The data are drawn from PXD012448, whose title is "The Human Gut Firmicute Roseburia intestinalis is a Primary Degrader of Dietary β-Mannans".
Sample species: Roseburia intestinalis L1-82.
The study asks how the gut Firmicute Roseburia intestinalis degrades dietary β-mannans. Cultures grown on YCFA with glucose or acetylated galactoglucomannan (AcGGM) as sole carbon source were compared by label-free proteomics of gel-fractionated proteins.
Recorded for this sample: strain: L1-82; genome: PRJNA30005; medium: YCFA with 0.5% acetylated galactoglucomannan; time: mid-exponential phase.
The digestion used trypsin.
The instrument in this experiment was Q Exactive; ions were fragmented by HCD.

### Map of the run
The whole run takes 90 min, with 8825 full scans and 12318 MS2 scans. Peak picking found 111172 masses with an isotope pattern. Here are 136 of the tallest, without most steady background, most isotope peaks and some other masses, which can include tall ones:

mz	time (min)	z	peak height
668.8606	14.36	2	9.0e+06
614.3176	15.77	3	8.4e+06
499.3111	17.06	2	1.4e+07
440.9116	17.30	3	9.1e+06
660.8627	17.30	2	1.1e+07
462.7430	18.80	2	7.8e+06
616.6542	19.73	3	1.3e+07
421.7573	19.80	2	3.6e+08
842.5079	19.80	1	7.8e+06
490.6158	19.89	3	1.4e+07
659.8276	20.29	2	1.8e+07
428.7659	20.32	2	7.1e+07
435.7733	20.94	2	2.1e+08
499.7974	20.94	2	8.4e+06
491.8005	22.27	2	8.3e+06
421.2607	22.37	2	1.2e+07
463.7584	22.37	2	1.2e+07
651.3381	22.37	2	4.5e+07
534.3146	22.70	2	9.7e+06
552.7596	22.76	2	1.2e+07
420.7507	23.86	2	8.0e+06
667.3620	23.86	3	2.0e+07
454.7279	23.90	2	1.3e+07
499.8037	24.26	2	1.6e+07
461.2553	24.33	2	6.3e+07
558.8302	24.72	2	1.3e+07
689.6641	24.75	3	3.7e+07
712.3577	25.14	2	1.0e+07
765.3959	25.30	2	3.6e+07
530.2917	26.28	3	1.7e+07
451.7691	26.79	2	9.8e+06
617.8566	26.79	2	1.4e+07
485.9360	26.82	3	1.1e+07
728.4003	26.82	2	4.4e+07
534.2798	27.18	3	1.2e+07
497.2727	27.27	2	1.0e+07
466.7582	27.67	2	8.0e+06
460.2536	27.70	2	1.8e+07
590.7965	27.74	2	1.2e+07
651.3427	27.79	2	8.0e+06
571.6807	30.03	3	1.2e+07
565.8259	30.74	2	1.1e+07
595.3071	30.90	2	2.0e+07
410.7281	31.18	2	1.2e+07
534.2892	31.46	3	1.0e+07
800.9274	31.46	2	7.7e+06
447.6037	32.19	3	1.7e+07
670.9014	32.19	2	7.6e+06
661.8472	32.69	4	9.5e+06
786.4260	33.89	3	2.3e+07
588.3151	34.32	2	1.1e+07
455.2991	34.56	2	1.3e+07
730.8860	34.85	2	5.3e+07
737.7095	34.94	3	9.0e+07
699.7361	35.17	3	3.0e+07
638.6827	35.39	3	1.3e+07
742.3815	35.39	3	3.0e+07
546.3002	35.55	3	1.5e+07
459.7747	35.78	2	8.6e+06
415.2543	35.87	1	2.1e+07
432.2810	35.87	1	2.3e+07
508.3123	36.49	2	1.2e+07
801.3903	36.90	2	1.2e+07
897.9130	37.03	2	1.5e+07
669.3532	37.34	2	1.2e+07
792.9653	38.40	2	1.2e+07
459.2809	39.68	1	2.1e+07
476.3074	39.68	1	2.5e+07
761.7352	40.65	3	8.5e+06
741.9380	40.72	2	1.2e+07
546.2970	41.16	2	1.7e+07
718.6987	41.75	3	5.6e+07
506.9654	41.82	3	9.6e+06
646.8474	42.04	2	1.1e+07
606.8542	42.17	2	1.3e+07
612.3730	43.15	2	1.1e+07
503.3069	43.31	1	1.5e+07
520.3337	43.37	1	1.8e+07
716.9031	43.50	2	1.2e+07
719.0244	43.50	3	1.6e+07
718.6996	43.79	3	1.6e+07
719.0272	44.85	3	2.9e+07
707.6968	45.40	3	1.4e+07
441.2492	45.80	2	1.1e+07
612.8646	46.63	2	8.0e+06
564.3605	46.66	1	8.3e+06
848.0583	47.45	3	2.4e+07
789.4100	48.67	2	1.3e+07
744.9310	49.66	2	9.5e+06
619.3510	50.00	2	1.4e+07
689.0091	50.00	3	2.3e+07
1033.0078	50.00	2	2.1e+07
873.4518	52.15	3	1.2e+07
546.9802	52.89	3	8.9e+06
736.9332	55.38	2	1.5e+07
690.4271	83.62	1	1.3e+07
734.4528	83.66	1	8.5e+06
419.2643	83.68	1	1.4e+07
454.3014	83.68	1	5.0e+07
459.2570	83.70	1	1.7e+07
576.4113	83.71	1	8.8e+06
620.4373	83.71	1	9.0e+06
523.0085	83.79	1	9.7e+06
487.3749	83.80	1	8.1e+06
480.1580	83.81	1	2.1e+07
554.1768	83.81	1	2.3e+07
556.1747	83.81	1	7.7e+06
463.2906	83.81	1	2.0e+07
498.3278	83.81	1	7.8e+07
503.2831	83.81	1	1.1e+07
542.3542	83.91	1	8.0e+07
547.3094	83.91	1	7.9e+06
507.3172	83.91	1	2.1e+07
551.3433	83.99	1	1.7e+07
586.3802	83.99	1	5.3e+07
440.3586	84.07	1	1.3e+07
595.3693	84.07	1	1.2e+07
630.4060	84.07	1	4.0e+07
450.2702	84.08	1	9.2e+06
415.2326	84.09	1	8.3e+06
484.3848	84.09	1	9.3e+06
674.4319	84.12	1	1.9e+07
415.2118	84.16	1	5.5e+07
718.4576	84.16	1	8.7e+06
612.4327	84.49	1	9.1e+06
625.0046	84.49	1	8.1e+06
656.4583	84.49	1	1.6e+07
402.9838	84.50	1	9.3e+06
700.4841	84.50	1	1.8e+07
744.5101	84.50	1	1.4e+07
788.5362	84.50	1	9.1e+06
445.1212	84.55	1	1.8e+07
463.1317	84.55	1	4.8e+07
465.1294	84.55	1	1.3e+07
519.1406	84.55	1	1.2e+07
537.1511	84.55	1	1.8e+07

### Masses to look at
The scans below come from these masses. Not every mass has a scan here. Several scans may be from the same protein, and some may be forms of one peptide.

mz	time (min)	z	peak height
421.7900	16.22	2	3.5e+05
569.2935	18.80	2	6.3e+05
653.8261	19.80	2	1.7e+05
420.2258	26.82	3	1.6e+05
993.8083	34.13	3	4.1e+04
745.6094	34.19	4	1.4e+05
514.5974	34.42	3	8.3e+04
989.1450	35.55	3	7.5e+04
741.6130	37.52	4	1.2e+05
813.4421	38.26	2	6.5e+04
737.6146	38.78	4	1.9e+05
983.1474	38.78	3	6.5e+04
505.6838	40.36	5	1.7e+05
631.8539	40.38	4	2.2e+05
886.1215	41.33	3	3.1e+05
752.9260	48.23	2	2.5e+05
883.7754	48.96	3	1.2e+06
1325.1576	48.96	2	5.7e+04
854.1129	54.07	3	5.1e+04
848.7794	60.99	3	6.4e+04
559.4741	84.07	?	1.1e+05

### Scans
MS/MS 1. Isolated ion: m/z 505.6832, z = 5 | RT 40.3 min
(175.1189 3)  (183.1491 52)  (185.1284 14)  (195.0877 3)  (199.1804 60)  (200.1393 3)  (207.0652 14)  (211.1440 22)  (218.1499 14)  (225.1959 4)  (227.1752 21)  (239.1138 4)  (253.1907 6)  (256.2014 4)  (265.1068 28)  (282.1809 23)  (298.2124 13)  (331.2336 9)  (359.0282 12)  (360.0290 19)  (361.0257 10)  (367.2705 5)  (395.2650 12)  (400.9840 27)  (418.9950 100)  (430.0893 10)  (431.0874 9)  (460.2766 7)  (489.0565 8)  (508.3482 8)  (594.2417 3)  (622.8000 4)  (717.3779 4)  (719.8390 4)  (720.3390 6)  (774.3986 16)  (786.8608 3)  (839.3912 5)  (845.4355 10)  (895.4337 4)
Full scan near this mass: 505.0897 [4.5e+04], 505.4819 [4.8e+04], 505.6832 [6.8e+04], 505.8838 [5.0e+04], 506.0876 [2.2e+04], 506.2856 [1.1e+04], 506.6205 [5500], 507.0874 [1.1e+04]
Peptide: LIPIAILLTHGHFDHAGGAEELAK with an M+1 precursor - good, 90%
From: Hydroxyacylglutathione hydrolase GloC (gloC, C7G701)
Peak annotations:
218.1499 y2
331.2336 y3
460.2766 y4
717.3779 y7
774.3986 y8
845.4355 y9
622.8000 y12²⁺
719.8390 y14²⁺
895.4337 y17²⁺
227.1752 b2
508.3482 b5
200.1393 y2-H2O
199.1804 a2
282.1809 int(PIA)
298.2124 int(IAI)
395.2650 int(IPIA)
720.3390 y14²⁺ M+1

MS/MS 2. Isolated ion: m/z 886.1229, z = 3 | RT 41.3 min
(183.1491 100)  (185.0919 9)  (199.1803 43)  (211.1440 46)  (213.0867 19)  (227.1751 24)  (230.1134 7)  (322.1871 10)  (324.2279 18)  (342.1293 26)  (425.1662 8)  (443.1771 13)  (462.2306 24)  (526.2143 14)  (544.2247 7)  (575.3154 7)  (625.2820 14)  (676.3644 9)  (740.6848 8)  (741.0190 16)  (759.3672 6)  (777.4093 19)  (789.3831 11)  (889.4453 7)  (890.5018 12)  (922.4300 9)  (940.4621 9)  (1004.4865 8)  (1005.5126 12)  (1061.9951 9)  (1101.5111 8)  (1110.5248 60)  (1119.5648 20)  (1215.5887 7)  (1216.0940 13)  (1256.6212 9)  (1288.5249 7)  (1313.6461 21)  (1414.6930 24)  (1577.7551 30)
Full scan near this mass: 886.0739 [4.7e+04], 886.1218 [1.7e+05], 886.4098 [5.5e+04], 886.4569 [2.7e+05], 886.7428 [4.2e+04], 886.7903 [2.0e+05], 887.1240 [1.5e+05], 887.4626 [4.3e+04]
Peptide: LLPLPDETTVYTGHNDITTIGTER - firm, 99%
From: Hydroxyacylglutathione hydrolase GloC (gloC, C7G701)
Peak annotations:
462.2306 y4
575.3154 y5
676.3644 y6
777.4093 y7
890.5018 y8
1005.5126 y9
1119.5648 y10
1256.6212 y11
1313.6461 y12
1414.6930 y13
1577.7551 y14
789.3831 y14²⁺
889.4453 y16²⁺
1004.4865 y18²⁺
1061.9951 y19²⁺
1110.5248 y20²⁺
1215.5887 y22²⁺
227.1751 b2
324.2279 b3
1101.5111 y20-H2O²⁺
199.1803 a2
183.1491 int(LP-CO)
185.0919 int(PD-CO)
211.1440 int(LP)
213.0867 int(PD)
342.1293 int(PDE)
443.1771 int(PDET)
544.2247 int(PDETT)
1216.0940 y22²⁺ M+1

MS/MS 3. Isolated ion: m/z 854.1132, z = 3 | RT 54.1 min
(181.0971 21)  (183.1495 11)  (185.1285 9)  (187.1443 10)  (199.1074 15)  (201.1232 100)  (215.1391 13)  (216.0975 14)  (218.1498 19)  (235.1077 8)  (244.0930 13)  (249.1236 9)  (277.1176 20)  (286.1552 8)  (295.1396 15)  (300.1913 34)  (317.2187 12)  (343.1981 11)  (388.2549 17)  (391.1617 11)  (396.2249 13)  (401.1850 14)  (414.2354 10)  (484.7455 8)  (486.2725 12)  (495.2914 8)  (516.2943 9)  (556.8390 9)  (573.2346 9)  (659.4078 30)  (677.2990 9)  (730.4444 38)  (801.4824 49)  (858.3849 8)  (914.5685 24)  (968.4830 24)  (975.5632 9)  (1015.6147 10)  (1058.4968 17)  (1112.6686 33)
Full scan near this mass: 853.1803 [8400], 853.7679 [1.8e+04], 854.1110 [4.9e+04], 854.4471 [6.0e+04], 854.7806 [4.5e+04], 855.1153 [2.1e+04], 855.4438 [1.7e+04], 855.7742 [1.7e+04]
Peptide: TVVWN(deam)GPM(ox)GVFENPTLAAGTIAVAK - good, 90%
From: Phosphoglycerate kinase (pgk, C7GDN2)
Peak annotations:
218.1498 y2
317.2187 y3
388.2549 y4
659.4078 y7
730.4444 y8
801.4824 y9
914.5685 y10
1015.6147 y11
1112.6686 y12
556.8390 y12²⁺
201.1232 b2
300.1913 b3
486.2725 b4
1058.4968 b10
181.0971 int(PT-H2O)
185.1285 int(LA)
187.1443 int(TL-CO)
199.1074 int(PT)
215.1391 int(TL)
216.0975 int(EN-CO)
244.0930 int(EN)
249.1236 int(FE-CO)
277.1176 int(FE)
286.1552 int(VW)
343.1981 int(AGTI)
391.1617 int(FEN)
401.1850 int(VWN(deam))
677.2990 int(PM(ox)GVFE)

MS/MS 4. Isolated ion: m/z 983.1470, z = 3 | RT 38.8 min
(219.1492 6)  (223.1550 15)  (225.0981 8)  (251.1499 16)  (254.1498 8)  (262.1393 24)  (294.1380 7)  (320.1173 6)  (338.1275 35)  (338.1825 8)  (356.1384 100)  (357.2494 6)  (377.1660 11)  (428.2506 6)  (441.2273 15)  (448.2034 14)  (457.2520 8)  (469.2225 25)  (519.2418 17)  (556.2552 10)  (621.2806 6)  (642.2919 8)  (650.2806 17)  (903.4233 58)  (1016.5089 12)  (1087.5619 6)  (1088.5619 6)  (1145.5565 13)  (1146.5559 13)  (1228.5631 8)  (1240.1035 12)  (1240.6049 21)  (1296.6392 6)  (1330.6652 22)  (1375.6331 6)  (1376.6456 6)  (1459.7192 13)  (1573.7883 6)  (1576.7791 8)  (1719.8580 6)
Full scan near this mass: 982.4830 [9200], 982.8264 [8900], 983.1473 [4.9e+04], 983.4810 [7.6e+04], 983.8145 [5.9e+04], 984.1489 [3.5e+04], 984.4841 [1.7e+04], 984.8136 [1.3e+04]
Peptide: MSHISTGGGASLEFLEGKELPGVMAADDK - firm, 99%
From: Phosphoglycerate kinase (pgk, C7GDN2)
Peak annotations:
262.1393 y2
377.1660 y3
448.2034 y4
519.2418 y5
650.2806 y6
903.4233 y9
1016.5089 y10
1145.5565 y11
1330.6652 y13
1459.7192 y14
1719.8580 y16
1240.1035 y25²⁺
1296.6392 y26²⁺
356.1384 b3
469.2225 b4
556.2552 b5
1228.5631 b13
1375.6331 b14
338.1275 b3-H2O
441.2273 a4
223.1550 int(HI-CO)
225.0981 int(SH)
251.1499 int(HI)
254.1498 int(PGV)
338.1825 int(SHI)
428.2506 int(LEGK)
1146.5559 y11 M+1
1240.6049 y25²⁺ M+1
1376.6456 b14 M+1

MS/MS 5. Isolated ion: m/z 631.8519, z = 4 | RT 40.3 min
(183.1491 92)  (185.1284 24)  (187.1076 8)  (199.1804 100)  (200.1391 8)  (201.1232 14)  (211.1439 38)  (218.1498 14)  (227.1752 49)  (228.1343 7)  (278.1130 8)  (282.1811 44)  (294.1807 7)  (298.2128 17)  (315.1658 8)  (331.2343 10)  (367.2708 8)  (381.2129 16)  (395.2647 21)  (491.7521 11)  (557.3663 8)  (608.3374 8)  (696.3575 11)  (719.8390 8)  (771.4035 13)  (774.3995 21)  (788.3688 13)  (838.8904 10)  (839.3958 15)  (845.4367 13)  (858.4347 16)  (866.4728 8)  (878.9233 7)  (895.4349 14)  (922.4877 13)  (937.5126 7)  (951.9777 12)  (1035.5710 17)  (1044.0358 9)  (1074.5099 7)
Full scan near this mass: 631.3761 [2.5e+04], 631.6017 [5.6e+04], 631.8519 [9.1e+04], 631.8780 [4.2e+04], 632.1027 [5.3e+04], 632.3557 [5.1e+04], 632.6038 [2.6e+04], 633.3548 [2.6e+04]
Peptide: LIPIAILLTHGHFDHAGGAEELAK with an M+1 precursor - firm, 99%
From: Hydroxyacylglutathione hydrolase GloC (gloC, C7G701)
Peak annotations:
218.1498 y2
331.2343 y3
774.3995 y8
845.4367 y9
491.7521 y10²⁺
719.8390 y14²⁺
788.3688 y15²⁺
838.8904 y16²⁺
895.4349 y17²⁺
951.9777 y18²⁺
1044.0358 y20²⁺
696.3575 y20³⁺
227.1752 b2
200.1391 y2-H2O
201.1232 y2-NH3
199.1804 a2
183.1491 int(IP-CO)
185.1284 int(IA)
211.1439 int(IP)
282.1811 int(PIA)
298.2128 int(IAI)
395.2647 int(IPIA)
839.3958 y16²⁺ M+1

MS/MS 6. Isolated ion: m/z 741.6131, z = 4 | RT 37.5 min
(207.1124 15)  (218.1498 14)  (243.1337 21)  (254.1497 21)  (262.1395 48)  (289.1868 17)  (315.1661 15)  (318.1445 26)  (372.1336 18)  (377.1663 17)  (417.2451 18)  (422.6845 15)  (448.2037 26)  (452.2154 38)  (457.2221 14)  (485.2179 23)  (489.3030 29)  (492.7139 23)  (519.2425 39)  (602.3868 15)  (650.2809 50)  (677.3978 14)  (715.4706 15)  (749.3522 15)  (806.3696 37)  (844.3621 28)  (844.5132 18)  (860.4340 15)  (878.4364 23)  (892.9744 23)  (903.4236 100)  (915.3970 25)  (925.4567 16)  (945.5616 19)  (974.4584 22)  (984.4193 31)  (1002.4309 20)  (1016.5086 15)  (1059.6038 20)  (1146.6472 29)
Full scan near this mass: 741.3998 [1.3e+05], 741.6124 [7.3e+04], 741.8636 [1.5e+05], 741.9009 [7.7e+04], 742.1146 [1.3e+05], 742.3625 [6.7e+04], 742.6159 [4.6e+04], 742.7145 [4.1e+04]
Against scan 4, this peptide measures about 16.00 Da heavier. Shared peaks include scan 4's y2, y3, y4, y5, y6, y9 and y10. Moved by the same mass: scan 4's b3 to 372.1336, b4 to 485.2179.
Peptide: M(ox)SHISTGGGASLEFLEGKELPGVMAADDK - firm, 99%
From: Phosphoglycerate kinase (pgk, C7GDN2)
Peak annotations:
262.1395 y2
377.1663 y3
448.2037 y4
519.2425 y5
650.2809 y6
749.3522 y7
806.3696 y8
903.4236 y9
452.2154 y9²⁺
1016.5086 y10
860.4340 y16²⁺
372.1336 b3
485.2179 b4
844.3621 b9
422.6845 b9²⁺
915.3970 b10
1002.4309 b11
974.4584 b19²⁺
984.4193 b11-H2O
492.7139 b11-H2O²⁺
457.2221 a4
243.1337 int(LE)
254.1497 int(PGV)
315.1661 int(EGK)

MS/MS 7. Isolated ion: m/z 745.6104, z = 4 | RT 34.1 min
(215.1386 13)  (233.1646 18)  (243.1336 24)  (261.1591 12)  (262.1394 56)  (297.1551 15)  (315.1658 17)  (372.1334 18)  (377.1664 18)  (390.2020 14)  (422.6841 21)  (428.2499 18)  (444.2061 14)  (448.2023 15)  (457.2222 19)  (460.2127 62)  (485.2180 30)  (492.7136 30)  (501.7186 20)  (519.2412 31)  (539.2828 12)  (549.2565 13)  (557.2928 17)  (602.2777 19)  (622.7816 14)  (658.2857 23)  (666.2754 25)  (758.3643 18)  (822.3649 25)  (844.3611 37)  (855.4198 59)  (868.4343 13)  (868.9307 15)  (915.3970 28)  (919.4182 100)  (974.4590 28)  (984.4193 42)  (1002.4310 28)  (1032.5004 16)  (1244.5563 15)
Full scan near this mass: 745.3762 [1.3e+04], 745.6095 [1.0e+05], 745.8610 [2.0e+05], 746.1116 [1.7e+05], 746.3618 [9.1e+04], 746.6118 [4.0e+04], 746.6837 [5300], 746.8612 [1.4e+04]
Against scan 6, the neutral mass is about 15.99 Da heavier. Recurring here: scan 6's b9²⁺, b10, b11, b19²⁺, y2, y3, y4 and y5. Shifted by that mass, divided by the ion's charge: that scan's y6 to 666.2754, y8 to 822.3649, y9 to 919.4182, y9²⁺ to 460.2127, y10 to 1032.5004.
Peptide: M(ox)SHISTGGGASLEFLEGKELPGVM(ox)AADDK - firm, 99%
From: Phosphoglycerate kinase (pgk, C7GDN2)
Peak annotations:
262.1394 y2
377.1664 y3
448.2023 y4
519.2412 y5
666.2754 y6
822.3649 y8
919.4182 y9
460.2127 y9²⁺
1032.5004 y10
868.4343 y16²⁺
372.1334 b3
485.2180 b4
844.3611 b9
422.6841 b9²⁺
915.3970 b10
1002.4310 b11
501.7186 b11²⁺
1244.5563 b13
622.7816 b13²⁺
974.4590 b19²⁺
602.2777 y6-CH4SO
758.3643 y8-CH4SO
855.4198 y9-CH4SO
984.4193 b11-H2O
492.7136 b11-H2O²⁺
549.2565 b12-H2O²⁺
457.2222 a4
215.1386 int(LE-CO)
233.1646 int(FL-CO)
243.1336 int(LE)
261.1591 int(FL)
297.1551 int(EGK-H2O)
315.1658 int(EGK)
390.2020 int(LEF)
428.2499 int(LEGK)
444.2061 int(EGKE)
868.9307 y16²⁺ M+1

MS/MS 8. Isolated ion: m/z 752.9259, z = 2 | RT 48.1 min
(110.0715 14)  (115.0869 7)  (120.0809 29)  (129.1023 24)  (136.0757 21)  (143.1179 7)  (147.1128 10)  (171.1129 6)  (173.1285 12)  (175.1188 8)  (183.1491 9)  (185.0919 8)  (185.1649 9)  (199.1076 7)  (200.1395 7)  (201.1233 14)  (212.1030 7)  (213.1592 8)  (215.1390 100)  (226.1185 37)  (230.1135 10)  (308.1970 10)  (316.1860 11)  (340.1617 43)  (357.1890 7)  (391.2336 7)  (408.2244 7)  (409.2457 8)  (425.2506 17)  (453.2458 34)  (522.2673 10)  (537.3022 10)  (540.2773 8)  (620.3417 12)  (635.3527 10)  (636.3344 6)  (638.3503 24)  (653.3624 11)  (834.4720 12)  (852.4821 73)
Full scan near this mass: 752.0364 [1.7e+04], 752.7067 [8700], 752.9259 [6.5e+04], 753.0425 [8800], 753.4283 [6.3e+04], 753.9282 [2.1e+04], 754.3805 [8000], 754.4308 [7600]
Peptide: unknown

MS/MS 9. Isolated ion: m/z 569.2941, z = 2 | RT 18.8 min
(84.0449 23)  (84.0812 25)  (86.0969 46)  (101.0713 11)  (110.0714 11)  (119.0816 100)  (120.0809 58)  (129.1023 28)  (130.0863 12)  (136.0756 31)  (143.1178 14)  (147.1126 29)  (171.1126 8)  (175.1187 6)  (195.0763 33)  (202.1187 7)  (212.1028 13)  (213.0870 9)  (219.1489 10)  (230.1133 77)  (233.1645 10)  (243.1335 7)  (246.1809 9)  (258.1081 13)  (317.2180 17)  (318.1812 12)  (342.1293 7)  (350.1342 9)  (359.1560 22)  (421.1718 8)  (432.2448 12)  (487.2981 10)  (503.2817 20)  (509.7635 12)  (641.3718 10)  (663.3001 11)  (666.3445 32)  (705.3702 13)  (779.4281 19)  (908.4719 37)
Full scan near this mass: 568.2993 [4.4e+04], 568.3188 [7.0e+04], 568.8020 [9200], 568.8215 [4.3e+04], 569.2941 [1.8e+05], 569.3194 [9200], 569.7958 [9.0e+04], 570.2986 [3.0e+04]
Peptide: TQELYADAVK - firm, 99%
From: Phosphoglycerate kinase (pgk, C7GDN2)
Peak annotations:
147.1126 y1
246.1809 y2
317.2180 y3
432.2448 y4
503.2817 y5
666.3445 y6
779.4281 y7
908.4719 y8
230.1133 b2
359.1560 b3
129.1023 y1-H2O
130.0863 y1-NH3
509.7635 y9-H2O²⁺
212.1028 b2-H2O
213.0870 b2-NH3
342.1293 b3-NH3
202.1187 a2
143.1178 int(AV-CO)
171.1126 int(AV)
243.1335 int(EL)
258.1081 int(QE)
350.1342 int(YAD)
421.1718 int(YADA)
84.0449 E-H2O immonium
84.0812 K-NH3 immonium
86.0969 L/I immonium
101.0713 Q immonium
136.0756 Y immonium

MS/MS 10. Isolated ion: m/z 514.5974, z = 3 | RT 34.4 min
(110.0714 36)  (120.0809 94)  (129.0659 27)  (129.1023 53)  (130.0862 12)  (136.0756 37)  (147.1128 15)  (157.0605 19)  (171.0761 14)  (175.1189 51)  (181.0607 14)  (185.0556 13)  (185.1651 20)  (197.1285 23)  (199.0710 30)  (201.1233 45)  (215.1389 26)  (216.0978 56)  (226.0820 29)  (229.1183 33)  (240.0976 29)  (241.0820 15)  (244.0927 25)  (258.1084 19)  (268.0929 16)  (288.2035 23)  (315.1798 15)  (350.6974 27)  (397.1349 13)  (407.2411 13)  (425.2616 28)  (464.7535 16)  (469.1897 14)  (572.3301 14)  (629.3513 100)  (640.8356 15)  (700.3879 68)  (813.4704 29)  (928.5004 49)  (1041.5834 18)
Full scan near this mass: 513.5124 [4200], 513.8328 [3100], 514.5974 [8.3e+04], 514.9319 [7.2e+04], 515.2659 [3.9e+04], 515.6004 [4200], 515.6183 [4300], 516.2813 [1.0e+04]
Peptide: NEQEIDLAGFHIR - firm, 99%
From: Hydroxyacylglutathione hydrolase GloC (gloC, C7G701)
Peak annotations:
175.1189 y1
288.2035 y2
425.2616 y3
572.3301 y4
629.3513 y5
315.1798 y5²⁺
700.3879 y6
350.6974 y6²⁺
813.4704 y7
407.2411 y7²⁺
928.5004 y8
464.7535 y8²⁺
1041.5834 y9
244.0927 b2
640.8356 y11-H2O²⁺
226.0820 b2-H2O
216.0978 a2
129.0659 int(AG)
201.1233 int(ID-CO)
229.1183 int(ID)
240.0976 int(EQ-H2O)
258.1084 int(EQ)
110.0714 H immonium
120.0809 F immonium

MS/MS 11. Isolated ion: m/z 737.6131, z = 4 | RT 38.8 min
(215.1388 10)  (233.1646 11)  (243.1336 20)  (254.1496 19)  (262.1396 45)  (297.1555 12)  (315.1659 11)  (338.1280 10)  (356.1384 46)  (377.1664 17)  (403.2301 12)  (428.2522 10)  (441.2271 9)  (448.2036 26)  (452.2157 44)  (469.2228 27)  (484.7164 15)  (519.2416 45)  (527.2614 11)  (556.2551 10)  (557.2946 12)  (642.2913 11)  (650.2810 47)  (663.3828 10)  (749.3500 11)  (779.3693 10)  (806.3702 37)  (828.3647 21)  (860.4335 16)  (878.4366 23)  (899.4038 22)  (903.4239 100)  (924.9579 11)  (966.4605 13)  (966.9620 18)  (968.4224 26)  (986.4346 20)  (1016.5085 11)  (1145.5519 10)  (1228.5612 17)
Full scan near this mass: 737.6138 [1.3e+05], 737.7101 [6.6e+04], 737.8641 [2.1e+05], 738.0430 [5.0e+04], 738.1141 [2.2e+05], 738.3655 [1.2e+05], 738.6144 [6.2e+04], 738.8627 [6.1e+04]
Same neutral mass as scan 4, in a different charge state and at about the same time. Shared peaks include that scan's y2, y3, y4, y5, y6, y9, y10 and y11.
Peptide: MSHISTGGGASLEFLEGKELPGVMAADDK - firm, 99%
From: Phosphoglycerate kinase (pgk, C7GDN2)
Peak annotations:
262.1396 y2
377.1664 y3
448.2036 y4
519.2416 y5
650.2810 y6
749.3500 y7
806.3702 y8
903.4239 y9
452.2157 y9²⁺
1016.5085 y10
1145.5519 y11
860.4335 y16²⁺
924.9579 y17²⁺
356.1384 b3
469.2228 b4
556.2551 b5
828.3647 b9
899.4038 b10
986.4346 b11
1228.5612 b13
966.4605 b19²⁺
338.1280 b3-H2O
968.4224 b11-H2O
484.7164 b11-H2O²⁺
441.2271 a4
215.1388 int(LE-CO)
243.1336 int(LE)
254.1496 int(PGV)
297.1555 int(EGK-H2O)
315.1659 int(EGK)
428.2522 int(LEGK)
527.2614 int(PGVMAA)
966.9620 b19²⁺ M+1

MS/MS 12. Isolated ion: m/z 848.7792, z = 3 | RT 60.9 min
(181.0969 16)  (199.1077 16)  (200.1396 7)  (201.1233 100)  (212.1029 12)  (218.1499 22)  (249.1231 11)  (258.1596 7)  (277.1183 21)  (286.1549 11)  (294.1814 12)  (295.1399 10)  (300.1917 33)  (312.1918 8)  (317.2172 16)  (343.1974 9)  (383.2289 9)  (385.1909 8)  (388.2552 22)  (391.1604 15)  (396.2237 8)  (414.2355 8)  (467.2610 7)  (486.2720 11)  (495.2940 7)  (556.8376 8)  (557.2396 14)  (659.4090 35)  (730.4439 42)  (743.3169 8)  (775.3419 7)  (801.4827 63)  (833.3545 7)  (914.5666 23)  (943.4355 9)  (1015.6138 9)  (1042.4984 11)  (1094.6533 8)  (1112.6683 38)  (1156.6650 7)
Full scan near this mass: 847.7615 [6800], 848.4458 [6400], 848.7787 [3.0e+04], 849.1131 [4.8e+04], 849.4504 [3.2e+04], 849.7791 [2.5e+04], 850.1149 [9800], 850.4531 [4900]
Compared with scan 3, the neutral mass is about 16.00 Da lighter. Shared peaks include that scan's y4, y7, y8, y9, y10, y11, y12 and y12²⁺. Moved by the same mass: that scan's b10 to 1042.4984.
Peptide: TVVWN(deam)GPMGVFENPTLAAGTIAVAK - good, 90%
From: Phosphoglycerate kinase (pgk, C7GDN2)
Peak annotations:
218.1499 y2
317.2172 y3
388.2552 y4
659.4090 y7
730.4439 y8
801.4827 y9
914.5666 y10
1015.6138 y11
1112.6683 y12
556.8376 y12²⁺
201.1233 b2
300.1917 b3
486.2720 b4
943.4355 b9
1042.4984 b10
200.1396 y2-H2O
1094.6533 y12-H2O
181.0969 int(PT-H2O)
199.1077 int(PT)
212.1029 int(NP)
249.1231 int(FE-CO)
258.1596 int(VW-CO)
277.1183 int(FE)
286.1549 int(VW)
294.1814 int(PTL-H2O)
312.1918 int(PTL)
343.1974 int(AGTI)
383.2289 int(PTLA)
385.1909 int(PMGV)
391.1604 int(FEN)

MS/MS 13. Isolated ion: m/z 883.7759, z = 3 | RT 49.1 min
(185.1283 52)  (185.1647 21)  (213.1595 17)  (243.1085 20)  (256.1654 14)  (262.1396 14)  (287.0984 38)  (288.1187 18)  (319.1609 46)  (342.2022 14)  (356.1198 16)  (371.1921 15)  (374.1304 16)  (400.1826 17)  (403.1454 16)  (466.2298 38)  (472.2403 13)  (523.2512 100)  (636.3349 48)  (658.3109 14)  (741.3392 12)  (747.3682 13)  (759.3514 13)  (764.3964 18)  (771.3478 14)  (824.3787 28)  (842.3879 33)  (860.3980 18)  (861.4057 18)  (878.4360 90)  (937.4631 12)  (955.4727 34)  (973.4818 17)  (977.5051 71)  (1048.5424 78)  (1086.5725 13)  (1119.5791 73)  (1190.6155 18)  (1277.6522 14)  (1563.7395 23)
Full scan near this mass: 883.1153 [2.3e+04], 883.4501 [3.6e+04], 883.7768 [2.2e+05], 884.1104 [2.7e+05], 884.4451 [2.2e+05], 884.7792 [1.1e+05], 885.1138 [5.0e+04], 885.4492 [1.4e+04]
Peptide: ALADTDATTIIGGGDSAAAVNQLGFGDK - firm, 99%
From: Phosphoglycerate kinase (pgk, C7GDN2)
Peak annotations:
262.1396 y2
319.1609 y3
466.2298 y4
523.2512 y5
636.3349 y6
764.3964 y7
878.4360 y8
977.5051 y9
1048.5424 y10
1119.5791 y11
1190.6155 y12
1277.6522 y13
1563.7395 y17
185.1283 b2
256.1654 b3
371.1921 b4
472.2403 b5
759.3514 b8
860.3980 b9
973.4818 b10
1086.5725 b11
747.3682 y7-NH3
861.4057 y8-NH3
937.4631 y20-NH3²⁺
741.3392 b8-H2O
842.3879 b9-H2O
955.4727 b10-H2O
243.1085 int(NQ)
287.0984 int(GGGD)
288.1187 int(ADT)
403.1454 int(ADTD)

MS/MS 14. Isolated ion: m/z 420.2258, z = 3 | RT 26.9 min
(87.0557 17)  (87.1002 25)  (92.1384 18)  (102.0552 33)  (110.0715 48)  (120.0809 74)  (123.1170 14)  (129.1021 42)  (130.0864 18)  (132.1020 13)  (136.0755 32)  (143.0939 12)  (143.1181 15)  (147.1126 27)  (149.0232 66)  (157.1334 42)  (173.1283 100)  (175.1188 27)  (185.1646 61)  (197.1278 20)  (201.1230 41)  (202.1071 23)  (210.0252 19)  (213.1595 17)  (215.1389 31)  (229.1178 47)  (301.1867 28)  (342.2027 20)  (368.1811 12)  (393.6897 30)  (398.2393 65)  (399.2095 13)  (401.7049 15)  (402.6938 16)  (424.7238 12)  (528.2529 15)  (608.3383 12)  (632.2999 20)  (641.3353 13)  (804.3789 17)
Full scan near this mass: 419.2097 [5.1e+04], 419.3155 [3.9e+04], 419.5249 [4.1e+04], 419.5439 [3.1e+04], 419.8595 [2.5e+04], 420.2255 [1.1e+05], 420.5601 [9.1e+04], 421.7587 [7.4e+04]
Peptide: SIVGNFLEHSR - firm, 99%
From: Polyphosphate kinase (ppk, C7GFZ0)
Peak annotations:
175.1188 y1
399.2095 y3
528.2529 y4
641.3353 y5
201.1230 b2
173.1283 a2
87.0557 N immonium
102.0552 E immonium
110.0715 H immonium
120.0809 F immonium

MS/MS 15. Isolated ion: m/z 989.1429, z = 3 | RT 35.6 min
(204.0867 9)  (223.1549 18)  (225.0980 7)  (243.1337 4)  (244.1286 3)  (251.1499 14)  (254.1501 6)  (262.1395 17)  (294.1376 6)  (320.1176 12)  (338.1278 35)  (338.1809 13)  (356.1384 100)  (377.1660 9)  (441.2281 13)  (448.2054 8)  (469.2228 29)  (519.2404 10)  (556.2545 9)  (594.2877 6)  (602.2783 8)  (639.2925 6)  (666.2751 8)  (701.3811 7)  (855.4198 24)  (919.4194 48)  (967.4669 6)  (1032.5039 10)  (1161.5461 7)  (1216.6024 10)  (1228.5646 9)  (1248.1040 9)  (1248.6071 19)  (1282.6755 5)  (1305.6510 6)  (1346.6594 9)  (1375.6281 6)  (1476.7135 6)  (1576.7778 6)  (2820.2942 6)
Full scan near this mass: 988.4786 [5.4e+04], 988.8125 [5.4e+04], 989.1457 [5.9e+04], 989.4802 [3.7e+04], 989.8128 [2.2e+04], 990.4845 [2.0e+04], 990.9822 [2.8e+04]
Peptide: MSHISTGGGASLEFLEGKELPGVM(ox)AADDK with an M+2 precursor - firm, 99%
From: Phosphoglycerate kinase (pgk, C7GDN2)
Peak annotations:
262.1395 y2
377.1660 y3
448.2054 y4
519.2404 y5
666.2751 y6
919.4194 y9
1032.5039 y10
1161.5461 y11
1346.6594 y13
1248.1040 y25²⁺
356.1384 b3
469.2228 b4
556.2545 b5
1228.5646 b13
1375.6281 b14
244.1286 y2-H2O
602.2783 y6-CH4SO
855.4198 y9-CH4SO
338.1278 b3-H2O
639.2925 b6-H2O
441.2281 a4
223.1549 int(HI-CO)
225.0980 int(SH)
243.1337 int(LE)
251.1499 int(HI)
254.1501 int(PGV)
338.1809 int(SHI)
1248.6071 y25²⁺ M+1

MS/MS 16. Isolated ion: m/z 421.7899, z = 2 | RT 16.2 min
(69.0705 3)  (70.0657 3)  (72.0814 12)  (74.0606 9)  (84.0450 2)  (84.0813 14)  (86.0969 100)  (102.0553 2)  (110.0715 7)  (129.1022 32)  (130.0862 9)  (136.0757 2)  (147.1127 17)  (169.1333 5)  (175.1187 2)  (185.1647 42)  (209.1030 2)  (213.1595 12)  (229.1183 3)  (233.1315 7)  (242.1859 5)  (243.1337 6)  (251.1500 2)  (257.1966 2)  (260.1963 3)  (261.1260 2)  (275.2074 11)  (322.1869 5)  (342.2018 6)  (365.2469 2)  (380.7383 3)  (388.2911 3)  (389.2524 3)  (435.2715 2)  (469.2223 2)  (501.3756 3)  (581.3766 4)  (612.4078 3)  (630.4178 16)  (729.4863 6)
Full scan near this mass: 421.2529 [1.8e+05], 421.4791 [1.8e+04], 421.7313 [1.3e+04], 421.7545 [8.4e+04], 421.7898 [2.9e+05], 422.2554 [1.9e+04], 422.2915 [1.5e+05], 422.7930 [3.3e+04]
Peptide: LVEIIKK - tentative, 50%; else LVELLKK - tentative, 50%
These differ only by I and L, which have the same mass.
From: TIGR02680 family protein (ROSINTL182_06655, C7G9S6)
Peak annotations for the leading candidate:
147.1127 y1
275.2074 y2
388.2911 y3
501.3756 y4
630.4178 y5
729.4863 y6
365.2469 y6²⁺
213.1595 b2
342.2018 b3
129.1022 y1-H2O
130.0862 y1-NH3
257.1966 y2-H2O
612.4078 y5-H2O
185.1647 a2
229.1183 int(VE)
242.1859 int(IK)
243.1337 int(EI)
72.0814 V immonium
84.0450 E-H2O immonium
84.0813 K-NH3 immonium
86.0969 L/I immonium
102.0553 E immonium

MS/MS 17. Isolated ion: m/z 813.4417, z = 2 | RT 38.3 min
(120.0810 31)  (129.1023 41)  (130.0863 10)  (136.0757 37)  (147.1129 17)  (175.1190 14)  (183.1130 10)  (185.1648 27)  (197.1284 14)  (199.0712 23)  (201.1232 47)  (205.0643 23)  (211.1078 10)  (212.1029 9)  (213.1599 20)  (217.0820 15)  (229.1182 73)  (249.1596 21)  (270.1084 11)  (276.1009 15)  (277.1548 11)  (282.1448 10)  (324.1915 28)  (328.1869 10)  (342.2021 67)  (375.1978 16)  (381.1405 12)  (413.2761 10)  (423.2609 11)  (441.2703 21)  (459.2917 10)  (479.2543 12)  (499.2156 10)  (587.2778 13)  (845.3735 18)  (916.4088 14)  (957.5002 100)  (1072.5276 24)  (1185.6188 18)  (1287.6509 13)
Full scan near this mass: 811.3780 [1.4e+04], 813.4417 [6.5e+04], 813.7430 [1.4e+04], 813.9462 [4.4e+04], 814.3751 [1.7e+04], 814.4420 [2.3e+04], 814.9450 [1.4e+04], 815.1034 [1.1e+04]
Peptide: EVLVIDPGASADQLAK - good, 90%
From: Hydroxyacylglutathione hydrolase GloC (gloC, C7G701)
Peak annotations:
147.1129 y1
459.2917 y4
957.5002 y10
479.2543 y10²⁺
1072.5276 y11
1185.6188 y12
229.1182 b2
342.2021 b3
441.2703 b4
129.1023 y1-H2O
130.0863 y1-NH3
211.1078 b2-H2O
324.1915 b3-H2O
423.2609 b4-H2O
201.1232 a2
413.2761 a4
185.1648 int(VL-CO)
213.1599 int(VL)
270.1084 int(DPG)
328.1869 int(VID)
499.2156 int(PGASAD)

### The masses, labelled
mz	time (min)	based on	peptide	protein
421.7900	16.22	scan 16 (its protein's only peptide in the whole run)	LVEIIKK (I or L uncertain)	TIGR02680 family protein (C7G9S6) (rests on one peptide)
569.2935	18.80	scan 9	TQELYADAVK	pgk
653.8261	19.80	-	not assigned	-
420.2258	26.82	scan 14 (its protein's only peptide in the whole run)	SIVGNFLEHSR	ppk (rests on one peptide)
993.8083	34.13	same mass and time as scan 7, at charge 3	M(ox)SHISTGGGASLEFLEGKELPGVM(ox)AADDK	pgk
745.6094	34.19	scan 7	M(ox)SHISTGGGASLEFLEGKELPGVM(ox)AADDK	pgk
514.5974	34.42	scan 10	NEQEIDLAGFHIR	gloC
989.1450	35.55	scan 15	MSHISTGGGASLEFLEGKELPGVM(ox)AADDK with an M+2 precursor	pgk
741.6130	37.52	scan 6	M(ox)SHISTGGGASLEFLEGKELPGVMAADDK	pgk
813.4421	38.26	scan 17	EVLVIDPGASADQLAK	gloC
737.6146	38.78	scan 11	MSHISTGGGASLEFLEGKELPGVMAADDK	pgk
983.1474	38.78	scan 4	MSHISTGGGASLEFLEGKELPGVMAADDK	pgk
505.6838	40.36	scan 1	LIPIAILLTHGHFDHAGGAEELAK with an M+1 precursor	gloC
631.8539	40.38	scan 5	LIPIAILLTHGHFDHAGGAEELAK with an M+1 precursor	gloC
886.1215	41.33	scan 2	LLPLPDETTVYTGHNDITTIGTER	gloC
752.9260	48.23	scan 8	not assigned	-
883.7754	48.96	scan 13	ALADTDATTIIGGGDSAAAVNQLGFGDK	pgk
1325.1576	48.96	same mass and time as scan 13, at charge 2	ALADTDATTIIGGGDSAAAVNQLGFGDK	pgk
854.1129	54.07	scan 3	TVVWN(deam)GPM(ox)GVFENPTLAAGTIAVAK	pgk
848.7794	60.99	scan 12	TVVWN(deam)GPMGVFENPTLAAGTIAVAK	pgk
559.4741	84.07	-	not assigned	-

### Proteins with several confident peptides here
- Scans 1, 2, 5, 10 and 17: 4 peptides of Hydroxyacylglutathione hydrolase GloC (gloC, C7G701). These scans cover residues 28-43, 50-73, 114-126 and 180-203 of its 209 residues.
- Scans 3, 4, 6, 7, 9, 11, 12, 13 and 15: 4 peptides of Phosphoglycerate kinase (pgk, C7GDN2). These scans cover residues 313-322 and 326-407 of its 407 residues.